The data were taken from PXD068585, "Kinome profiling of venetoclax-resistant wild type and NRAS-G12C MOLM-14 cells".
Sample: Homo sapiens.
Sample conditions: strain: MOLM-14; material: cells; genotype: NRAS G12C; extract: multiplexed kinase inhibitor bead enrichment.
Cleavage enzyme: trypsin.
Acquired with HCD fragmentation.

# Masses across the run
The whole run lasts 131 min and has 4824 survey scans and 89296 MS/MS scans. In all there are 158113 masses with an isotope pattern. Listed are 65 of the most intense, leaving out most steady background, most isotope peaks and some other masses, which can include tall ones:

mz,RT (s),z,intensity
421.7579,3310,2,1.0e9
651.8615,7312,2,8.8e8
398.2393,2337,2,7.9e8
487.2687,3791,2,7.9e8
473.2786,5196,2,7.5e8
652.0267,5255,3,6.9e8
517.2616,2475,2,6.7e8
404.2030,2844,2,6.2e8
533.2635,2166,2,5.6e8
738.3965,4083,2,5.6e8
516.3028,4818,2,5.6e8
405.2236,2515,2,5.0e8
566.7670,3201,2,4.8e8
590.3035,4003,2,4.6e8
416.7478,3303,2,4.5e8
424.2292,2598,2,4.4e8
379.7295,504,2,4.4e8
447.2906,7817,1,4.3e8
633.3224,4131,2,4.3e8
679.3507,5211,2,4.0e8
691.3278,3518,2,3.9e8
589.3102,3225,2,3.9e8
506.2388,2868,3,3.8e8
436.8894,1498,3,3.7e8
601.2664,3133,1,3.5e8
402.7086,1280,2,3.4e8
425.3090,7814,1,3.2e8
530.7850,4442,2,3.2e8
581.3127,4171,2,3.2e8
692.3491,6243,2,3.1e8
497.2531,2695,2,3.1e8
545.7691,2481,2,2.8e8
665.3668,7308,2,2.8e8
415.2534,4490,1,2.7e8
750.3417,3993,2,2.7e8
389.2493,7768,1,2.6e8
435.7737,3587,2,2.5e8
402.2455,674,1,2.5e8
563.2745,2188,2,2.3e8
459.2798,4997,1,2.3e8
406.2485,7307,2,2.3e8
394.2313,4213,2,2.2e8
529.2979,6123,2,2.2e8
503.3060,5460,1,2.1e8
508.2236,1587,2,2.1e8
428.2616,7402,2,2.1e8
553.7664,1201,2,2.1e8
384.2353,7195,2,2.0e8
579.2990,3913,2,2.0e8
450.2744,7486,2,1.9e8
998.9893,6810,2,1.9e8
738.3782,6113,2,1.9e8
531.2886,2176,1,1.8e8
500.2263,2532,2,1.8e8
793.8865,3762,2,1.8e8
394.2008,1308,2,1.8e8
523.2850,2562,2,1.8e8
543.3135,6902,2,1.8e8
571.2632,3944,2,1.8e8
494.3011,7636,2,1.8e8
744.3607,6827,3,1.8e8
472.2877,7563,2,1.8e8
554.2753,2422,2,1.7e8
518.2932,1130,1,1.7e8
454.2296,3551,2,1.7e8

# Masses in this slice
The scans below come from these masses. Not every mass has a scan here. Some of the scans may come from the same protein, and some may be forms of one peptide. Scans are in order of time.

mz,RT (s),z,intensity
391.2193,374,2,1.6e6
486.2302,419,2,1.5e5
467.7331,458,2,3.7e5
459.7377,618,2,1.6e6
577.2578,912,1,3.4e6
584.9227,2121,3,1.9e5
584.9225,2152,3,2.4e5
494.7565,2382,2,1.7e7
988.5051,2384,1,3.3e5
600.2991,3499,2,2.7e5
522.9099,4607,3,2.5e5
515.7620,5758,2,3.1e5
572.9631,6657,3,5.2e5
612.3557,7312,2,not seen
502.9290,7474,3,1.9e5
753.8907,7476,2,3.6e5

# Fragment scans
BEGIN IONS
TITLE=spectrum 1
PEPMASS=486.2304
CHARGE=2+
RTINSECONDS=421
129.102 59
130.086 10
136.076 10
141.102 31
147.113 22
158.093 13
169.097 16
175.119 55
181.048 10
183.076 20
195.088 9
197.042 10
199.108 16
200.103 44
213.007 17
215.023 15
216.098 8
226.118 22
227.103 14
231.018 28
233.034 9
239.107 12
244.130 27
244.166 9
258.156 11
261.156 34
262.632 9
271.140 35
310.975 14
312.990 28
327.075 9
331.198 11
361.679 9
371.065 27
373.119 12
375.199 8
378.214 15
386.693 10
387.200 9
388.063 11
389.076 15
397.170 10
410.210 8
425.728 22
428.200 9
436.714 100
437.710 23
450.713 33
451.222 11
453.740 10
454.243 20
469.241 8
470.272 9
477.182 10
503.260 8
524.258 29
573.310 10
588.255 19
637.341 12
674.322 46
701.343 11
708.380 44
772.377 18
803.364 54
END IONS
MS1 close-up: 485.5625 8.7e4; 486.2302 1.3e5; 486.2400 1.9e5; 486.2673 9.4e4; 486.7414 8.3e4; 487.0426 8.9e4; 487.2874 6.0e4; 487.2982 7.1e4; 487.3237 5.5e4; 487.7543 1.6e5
Rank 1: APEGNGAAER 0.99
Matched peaks: 175.119 is y1, 803.364 is y8, 674.322 is y7, 200.103 is int(GAA), 450.713 is y9++, 141.102 is a2, 169.097 is b2, 158.093 is y1-NH3, 375.199 is y3, 503.260 is y5

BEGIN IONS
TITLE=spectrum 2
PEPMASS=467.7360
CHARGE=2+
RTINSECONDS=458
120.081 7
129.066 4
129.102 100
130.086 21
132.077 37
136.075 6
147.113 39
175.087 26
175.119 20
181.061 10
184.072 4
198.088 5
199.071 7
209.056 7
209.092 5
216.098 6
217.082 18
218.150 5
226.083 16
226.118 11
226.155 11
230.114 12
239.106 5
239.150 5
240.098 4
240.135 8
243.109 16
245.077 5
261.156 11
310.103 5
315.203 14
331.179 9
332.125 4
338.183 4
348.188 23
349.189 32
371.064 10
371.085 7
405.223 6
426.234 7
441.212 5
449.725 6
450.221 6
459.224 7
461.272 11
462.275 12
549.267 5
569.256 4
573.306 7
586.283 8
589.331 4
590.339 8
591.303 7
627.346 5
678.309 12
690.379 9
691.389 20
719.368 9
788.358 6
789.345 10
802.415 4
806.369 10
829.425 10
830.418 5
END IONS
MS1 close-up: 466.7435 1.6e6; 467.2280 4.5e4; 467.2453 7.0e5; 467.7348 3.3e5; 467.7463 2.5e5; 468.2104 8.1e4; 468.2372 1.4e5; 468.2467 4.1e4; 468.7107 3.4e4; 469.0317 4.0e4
Rank 1: KQEAEW[Oxidation]K 0.90
Matched peaks: 129.102 is y1-H2O, 147.113 is y1, 349.189 is y2, 130.086 is y1-NH3, 678.309 is y5, 806.369 is y6, 789.345 is y6-NH3, 331.179 is y2-H2O, 240.135 is b2-NH3, 586.283 is b5, 459.224 is prec-NH3++, 788.358 is b6, 549.267 is y4, 239.150 is b2-H2O, 569.256 is b5-NH3

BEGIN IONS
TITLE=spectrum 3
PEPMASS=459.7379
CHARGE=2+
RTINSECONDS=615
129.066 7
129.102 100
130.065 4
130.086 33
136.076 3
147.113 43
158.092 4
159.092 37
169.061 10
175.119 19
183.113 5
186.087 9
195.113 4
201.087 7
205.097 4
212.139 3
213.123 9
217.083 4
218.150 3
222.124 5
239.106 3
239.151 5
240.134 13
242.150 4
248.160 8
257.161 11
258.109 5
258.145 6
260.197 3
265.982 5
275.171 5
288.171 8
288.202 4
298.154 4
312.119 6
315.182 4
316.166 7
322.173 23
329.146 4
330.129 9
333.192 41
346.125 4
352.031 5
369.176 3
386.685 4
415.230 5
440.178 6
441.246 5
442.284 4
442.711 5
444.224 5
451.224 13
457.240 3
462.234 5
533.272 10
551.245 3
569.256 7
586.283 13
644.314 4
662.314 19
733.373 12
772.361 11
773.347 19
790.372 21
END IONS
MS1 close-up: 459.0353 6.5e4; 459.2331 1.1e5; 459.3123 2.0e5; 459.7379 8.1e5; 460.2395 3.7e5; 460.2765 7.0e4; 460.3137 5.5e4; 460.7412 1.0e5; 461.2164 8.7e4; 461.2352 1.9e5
Compared with scan 2, the neutral mass is about 16.00 Da lighter. Recurring here: scan 2's b5 and y1. Moved by the same mass: that scan's b6 to 772.361, y2 to 333.192, y4 to 533.272, y5 to 662.314, y6 to 790.372.
Rank 1: KQEAEWK 0.99
Matched peaks: 129.102 is y1-H2O, 147.113 is y1, 333.192 is y2, 159.092 is imm. W, 130.086 is y1-NH3, 790.372 is y6, 773.347 is y6-NH3, 662.314 is y5, 586.283 is b5, 240.134 is b2-NH3, 451.224 is prec-NH3++, 257.161 is b2, 772.361 is b6, 533.272 is y4, 330.129 is int(EAE), 569.256 is b5-NH3, 316.166 is y2-NH3, 201.087 is int(EA), 312.119 is int(EAE-H2O), 239.151 is b2-H2O, 444.224 is y3-H2O, 258.109 is int(QE), 462.234 is y3, 329.146 is int(QEA), 386.685 is b6++, 315.182 is y2-H2O, 457.240 is b4, 369.176 is b3-NH3

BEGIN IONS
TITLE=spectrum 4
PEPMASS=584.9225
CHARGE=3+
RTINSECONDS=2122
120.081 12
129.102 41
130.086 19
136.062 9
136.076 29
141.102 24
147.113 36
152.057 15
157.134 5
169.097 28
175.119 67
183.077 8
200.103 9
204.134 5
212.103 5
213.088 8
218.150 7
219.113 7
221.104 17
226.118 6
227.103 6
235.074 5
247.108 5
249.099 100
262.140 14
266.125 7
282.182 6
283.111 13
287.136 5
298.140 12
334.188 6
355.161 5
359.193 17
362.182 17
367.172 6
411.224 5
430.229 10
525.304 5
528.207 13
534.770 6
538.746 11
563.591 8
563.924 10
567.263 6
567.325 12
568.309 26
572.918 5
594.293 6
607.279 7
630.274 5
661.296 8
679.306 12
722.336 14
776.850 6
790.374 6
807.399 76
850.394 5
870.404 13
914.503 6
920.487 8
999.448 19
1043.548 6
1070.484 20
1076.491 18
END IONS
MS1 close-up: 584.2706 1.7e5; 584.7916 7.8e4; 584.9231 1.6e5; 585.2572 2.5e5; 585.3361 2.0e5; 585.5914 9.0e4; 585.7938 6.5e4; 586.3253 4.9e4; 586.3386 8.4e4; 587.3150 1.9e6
Rank 1: M[Oxidation]YTQHPEQYEAPDK 0.95
Matched peaks: 129.102 is y1-H2O, 147.113 is y1, 136.076 is imm. Y, 130.086 is y1-NH3, 1076.491 is y9, 359.193 is y3, 722.336 is y6, 262.140 is y2, 283.111 is a2, 298.140 is int(EAP), 538.746 is y9++, 430.229 is y4, 563.924 is prec-CH4SO+++ iso1, 563.591 is prec-CH4SO+++, 607.279 is y10++, 367.172 is int(TQH), 355.161 is int(PEQ), 850.394 is y7, 247.108 is b2-CH4SO

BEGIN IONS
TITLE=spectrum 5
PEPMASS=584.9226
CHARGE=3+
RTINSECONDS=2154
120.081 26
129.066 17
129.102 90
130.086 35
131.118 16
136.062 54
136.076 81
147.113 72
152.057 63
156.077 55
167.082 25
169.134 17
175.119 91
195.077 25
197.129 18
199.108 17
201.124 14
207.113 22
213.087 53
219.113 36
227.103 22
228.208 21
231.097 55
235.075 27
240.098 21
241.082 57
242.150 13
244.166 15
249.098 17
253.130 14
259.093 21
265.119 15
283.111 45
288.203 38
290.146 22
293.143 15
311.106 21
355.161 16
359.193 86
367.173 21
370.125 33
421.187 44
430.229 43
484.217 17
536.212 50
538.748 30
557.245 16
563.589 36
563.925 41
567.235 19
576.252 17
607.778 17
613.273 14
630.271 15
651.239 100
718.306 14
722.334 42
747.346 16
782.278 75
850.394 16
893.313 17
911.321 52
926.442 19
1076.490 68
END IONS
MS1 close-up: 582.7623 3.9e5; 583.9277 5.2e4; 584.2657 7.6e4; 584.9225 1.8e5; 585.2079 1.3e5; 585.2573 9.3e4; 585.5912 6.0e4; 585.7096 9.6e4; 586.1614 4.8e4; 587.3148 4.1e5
Same precursor as scan 4. Shared peaks include that scan's y1, y3, y4, y6, y7, y9 and y9++.
Rank 1: M[Oxidation]YTQHPEQYEAPDK 0.99
Matched peaks: 129.102 is y1-H2O, 359.193 is y3, 136.076 is imm. Y, 147.113 is y1, 1076.490 is y9, 283.111 is a2, 430.229 is y4, 722.334 is y6, 563.925 is prec-CH4SO+++ iso1, 563.589 is prec-CH4SO+++, 130.086 is y1-NH3, 538.748 is y9++, 367.173 is int(TQH), 311.106 is b2, 850.394 is y7, 355.161 is int(PEQ), 718.306 is int(PEQYEA), 613.273 is b5-CH4SO

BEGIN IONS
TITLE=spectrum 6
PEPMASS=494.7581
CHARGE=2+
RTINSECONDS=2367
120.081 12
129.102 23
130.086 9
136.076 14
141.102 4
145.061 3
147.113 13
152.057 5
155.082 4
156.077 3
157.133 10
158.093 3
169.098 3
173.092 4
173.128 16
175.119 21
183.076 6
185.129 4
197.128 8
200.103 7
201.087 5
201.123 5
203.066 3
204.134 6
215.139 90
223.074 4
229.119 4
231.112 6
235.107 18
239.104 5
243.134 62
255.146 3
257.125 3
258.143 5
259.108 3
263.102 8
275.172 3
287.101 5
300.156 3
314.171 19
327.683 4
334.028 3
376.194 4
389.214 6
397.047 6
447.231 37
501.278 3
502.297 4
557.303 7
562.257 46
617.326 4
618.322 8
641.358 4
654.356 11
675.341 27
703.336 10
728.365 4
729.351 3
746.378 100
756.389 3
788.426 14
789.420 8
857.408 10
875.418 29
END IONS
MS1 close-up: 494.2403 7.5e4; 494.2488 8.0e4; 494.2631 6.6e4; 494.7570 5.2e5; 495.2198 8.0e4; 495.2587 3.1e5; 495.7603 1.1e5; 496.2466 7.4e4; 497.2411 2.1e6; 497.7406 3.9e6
Rank 1: LEALDANSR 0.99
Matched peaks: 746.378 is y7, 215.139 is a2, 243.134 is b2, 562.257 is y5, 447.231 is y4, 875.418 is y8, 675.341 is y6, 175.119 is y1, 314.171 is b3, 157.133 is int(AL-CO), 857.408 is y8-H2O, 183.076 is int(EA-H2O), 201.123 is int(LD-CO), 201.087 is int(EA), 376.194 is y3, 229.119 is int(LD), 173.092 is int(EA-CO), 185.129 is int(AL), 728.365 is y7-H2O, 729.351 is y7-NH3, 158.093 is y1-NH3, 300.156 is int(ALD)

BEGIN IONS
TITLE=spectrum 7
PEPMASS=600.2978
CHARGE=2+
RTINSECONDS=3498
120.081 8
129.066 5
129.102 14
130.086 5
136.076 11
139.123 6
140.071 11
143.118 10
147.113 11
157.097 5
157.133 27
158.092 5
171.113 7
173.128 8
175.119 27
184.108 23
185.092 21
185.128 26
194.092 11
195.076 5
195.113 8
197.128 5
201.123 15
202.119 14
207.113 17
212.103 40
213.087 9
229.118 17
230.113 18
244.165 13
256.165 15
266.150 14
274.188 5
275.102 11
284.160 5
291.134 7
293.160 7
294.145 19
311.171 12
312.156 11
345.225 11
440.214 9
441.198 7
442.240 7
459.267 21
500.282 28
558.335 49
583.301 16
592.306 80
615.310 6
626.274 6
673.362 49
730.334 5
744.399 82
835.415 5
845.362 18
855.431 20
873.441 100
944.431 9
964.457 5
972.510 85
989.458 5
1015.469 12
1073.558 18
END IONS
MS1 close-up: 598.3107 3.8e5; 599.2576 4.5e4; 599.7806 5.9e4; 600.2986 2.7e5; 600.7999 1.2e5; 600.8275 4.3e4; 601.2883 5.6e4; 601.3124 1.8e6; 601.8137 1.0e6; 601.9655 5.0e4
Rank 1: ALAVDDDPEVR 0.99
Matched peaks: 500.282 is y4, 175.119 is y1, 157.133 is a2, 185.128 is b2, 845.362 is y7, 256.165 is b3, 1015.469 is y9, 944.431 is y8, 615.310 is y5, 730.334 is y6, 158.092 is y1-NH3, 274.188 is y2

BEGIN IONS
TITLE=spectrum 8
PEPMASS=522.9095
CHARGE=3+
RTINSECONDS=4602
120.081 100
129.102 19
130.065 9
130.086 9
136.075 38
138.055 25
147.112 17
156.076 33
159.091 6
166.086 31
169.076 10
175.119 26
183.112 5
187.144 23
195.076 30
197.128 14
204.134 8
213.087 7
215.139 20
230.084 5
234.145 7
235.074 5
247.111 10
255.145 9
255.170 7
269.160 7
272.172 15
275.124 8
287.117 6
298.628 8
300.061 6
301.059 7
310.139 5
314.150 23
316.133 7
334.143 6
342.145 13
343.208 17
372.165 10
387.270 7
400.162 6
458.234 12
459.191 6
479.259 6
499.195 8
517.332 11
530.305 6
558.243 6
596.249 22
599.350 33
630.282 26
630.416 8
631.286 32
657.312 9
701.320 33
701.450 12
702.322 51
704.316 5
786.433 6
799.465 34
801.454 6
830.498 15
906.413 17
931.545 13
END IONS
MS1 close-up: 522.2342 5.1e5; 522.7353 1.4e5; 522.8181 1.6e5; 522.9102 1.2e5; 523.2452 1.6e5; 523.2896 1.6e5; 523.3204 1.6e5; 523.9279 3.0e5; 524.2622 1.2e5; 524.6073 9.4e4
Rank 1: YAHWVVSQPPDMH 0.99
Matched peaks: 702.322 is y12++, 136.075 is imm. Y, 156.076 is y1, 596.249 is y5, 372.165 is b3, 657.312 is b5, 298.628 is y5++, 499.195 is y4, 558.243 is b4, 287.117 is y2, 159.091 is imm. W

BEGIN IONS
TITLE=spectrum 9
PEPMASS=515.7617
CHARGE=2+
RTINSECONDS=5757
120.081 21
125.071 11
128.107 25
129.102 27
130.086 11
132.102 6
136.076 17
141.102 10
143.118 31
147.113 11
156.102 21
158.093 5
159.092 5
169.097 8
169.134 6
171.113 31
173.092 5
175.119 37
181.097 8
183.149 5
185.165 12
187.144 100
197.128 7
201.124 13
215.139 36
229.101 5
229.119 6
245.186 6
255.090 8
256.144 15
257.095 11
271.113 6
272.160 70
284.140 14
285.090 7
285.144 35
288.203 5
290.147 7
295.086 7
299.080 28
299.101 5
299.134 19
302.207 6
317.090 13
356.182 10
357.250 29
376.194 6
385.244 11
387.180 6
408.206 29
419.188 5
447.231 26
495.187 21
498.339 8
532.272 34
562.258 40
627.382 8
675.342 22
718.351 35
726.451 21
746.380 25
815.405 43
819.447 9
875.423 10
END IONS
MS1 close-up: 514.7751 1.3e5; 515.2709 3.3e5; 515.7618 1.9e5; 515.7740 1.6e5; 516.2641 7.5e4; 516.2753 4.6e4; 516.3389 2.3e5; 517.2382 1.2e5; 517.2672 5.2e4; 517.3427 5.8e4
Compared with scan 6, this peptide measures about 42.01 Da heavier. The peaks in common include that scan's y1, y3, y4, y5, y6, y7 and y8. Shifted by that mass: that scan's b2 to 285.144, b3 to 356.182.
Rank 1: [Acetyl]-LEALDANSR 0.85; anything else 0.15
Matched peaks: 562.258 is y5, 175.119 is y1, 285.144 is b2, 447.231 is y4, 128.107 is a1, 746.380 is y7, 675.342 is y6, 156.102 is b1, 356.182 is b3, 875.423 is y8, 376.194 is y3, 158.093 is y1-NH3

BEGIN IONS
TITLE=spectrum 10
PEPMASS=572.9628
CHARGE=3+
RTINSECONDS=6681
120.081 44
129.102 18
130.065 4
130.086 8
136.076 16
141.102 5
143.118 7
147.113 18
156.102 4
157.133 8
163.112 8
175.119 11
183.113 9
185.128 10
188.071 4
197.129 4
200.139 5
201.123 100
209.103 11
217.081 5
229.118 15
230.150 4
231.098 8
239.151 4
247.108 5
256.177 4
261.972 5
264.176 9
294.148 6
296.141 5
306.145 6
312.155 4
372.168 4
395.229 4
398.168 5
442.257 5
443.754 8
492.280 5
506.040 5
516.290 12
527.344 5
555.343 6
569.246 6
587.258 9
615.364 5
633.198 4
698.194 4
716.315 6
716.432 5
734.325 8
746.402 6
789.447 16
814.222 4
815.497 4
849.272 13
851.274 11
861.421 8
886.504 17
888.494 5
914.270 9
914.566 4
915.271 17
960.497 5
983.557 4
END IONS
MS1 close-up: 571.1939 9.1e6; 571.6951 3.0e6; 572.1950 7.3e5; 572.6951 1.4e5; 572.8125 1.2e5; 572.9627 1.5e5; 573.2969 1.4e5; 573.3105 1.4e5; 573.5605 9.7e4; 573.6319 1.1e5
Rank 1: AHYQSFPPPVADFIK 0.99
Matched peaks: 120.081 is imm. F, 147.113 is y1, 129.102 is y1-H2O, 886.504 is y8, 789.447 is y7, 136.076 is imm. Y, 209.103 is b2, 587.258 is b5, 734.325 is b6, 130.086 is y1-NH3, 443.754 is y8++, 716.315 is b6-H2O, 569.246 is b5-H2O, 492.280 is y9++, 372.168 is b3, 983.557 is y9, 395.229 is y7++

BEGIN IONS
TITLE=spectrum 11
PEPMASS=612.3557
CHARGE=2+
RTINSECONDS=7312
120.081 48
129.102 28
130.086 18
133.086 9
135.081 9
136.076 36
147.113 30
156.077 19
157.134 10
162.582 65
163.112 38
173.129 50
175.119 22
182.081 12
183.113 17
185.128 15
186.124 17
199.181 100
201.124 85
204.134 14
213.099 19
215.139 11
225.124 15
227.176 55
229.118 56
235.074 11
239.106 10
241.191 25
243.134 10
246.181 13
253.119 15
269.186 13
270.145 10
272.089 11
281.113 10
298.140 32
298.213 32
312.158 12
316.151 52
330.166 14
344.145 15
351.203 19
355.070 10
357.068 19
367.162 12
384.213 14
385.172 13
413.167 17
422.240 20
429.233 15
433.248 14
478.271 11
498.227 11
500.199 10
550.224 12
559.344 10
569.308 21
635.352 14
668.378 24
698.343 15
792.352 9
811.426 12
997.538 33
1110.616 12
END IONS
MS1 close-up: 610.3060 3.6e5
Rank 1: ILDTLVFAFGK 0.99
Matched peaks: 199.181 is a2, 227.176 is b2, 120.081 is imm. F, 997.538 is y9, 147.113 is y1, 129.102 is y1-H2O, 668.378 is y6, 569.308 is y5, 422.240 is y4, 351.203 is y3, 130.086 is y1-NH3, 186.124 is y2-H2O, 429.233 is int(DTLV), 204.134 is y2, 433.248 is y8-NH3++, 330.166 is int(LDT), 1110.616 is y10, 312.158 is int(LDT-H2O)

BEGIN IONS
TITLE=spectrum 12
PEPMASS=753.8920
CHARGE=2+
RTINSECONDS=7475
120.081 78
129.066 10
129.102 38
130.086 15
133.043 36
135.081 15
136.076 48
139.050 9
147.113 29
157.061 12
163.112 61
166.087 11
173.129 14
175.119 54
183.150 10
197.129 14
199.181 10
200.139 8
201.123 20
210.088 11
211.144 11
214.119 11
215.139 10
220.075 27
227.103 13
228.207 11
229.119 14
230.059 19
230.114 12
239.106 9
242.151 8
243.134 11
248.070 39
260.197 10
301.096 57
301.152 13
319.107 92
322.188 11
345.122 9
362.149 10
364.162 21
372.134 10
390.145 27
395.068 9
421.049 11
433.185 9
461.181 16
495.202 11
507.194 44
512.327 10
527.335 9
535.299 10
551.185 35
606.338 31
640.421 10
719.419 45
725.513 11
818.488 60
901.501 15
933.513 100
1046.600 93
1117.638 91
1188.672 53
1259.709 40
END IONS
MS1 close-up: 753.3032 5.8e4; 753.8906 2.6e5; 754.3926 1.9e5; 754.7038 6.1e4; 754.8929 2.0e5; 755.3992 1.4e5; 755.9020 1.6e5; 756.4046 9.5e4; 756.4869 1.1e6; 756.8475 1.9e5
Rank 1: C[Carbamidomethyl]SAAALDVLANVFR 0.99
Matched peaks: 933.513 is y8, 1046.600 is y9, 319.107 is b3, 1117.638 is y10, 120.081 is imm. F, 818.488 is y7, 301.096 is b3-H2O, 175.119 is y1, 1188.672 is y11, 719.419 is y6, 1259.709 is y12, 248.070 is b2, 133.043 is a1, 606.338 is y5, 390.145 is b4, 220.075 is a2, 201.123 is int(LD-CO), 230.059 is b2-H2O, 461.181 is b5, 229.119 is int(LD), 301.152 is int(SAAA), 230.114 is int(SAA), 322.188 is y2, 214.119 is int(NV), 535.299 is y4, 372.134 is b4-H2O, 362.149 is a4, 433.185 is a5

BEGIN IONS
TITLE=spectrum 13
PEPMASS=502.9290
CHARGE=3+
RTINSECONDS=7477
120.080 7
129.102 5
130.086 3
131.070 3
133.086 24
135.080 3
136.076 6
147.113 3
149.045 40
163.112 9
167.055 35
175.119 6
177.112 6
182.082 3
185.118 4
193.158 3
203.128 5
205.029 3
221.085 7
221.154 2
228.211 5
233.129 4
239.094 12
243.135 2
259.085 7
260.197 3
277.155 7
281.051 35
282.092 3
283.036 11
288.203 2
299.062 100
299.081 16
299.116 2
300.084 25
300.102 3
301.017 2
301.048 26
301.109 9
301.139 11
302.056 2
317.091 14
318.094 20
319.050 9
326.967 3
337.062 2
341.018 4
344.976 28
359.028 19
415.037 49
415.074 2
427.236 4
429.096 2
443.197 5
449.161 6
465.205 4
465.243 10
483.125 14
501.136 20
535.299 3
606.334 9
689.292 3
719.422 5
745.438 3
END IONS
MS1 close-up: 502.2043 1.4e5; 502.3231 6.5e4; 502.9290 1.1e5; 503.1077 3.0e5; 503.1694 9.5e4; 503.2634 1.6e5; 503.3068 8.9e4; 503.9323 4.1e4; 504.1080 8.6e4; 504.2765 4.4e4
Same neutral mass as scan 12, in a different charge state and at about the same time. Recurring here: that scan's y1, y4, y5 and y6.
Rank 1: C[Carbamidomethyl]SAAALDVLANVFR 0.90
Matched peaks: 606.334 is y5, 120.080 is imm. F, 175.119 is y1, 719.422 is y6, 535.299 is y4, 689.292 is b7

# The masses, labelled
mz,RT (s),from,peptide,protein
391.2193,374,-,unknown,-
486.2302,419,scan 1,APEGNGAAER,OGFOD3
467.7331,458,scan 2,KQEAEW[Oxidation]K,CLTA
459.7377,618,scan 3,KQEAEWK,CLTA
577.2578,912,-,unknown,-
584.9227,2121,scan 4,M[Oxidation]YTQHPEQYEAPDK,TNPO2
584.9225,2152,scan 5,M[Oxidation]YTQHPEQYEAPDK,TNPO2
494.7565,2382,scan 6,LEALDANSR,CLTA
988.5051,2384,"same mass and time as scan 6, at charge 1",LEALDANSR,CLTA
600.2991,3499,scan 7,ALAVDDDPEVR,TNPO2
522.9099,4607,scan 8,YAHWVVSQPPDMH,TNPO2
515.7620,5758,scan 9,[Acetyl]-LEALDANSR,CLTA
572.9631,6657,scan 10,AHYQSFPPPVADFIK,TNPO2
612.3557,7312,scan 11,ILDTLVFAFGK,TNPO2
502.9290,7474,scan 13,C[Carbamidomethyl]SAAALDVLANVFR,TNPO2
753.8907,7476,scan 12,C[Carbamidomethyl]SAAALDVLANVFR,TNPO2

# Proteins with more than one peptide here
- Scans 2, 3, 6 and 9: 2 peptides of Clathrin light chain A (CLTA, P09496). These scans cover residues 121-136 of its 248 residues.
- Scans 4, 5, 7, 8, 10, 11, 12 and 13: 6 peptides of Transportin-2 (TNPO2, O14787). These scans cover residues 76-90, 220-230, 375-388, 462-474, 519-529 and 622-635 of its 897 residues.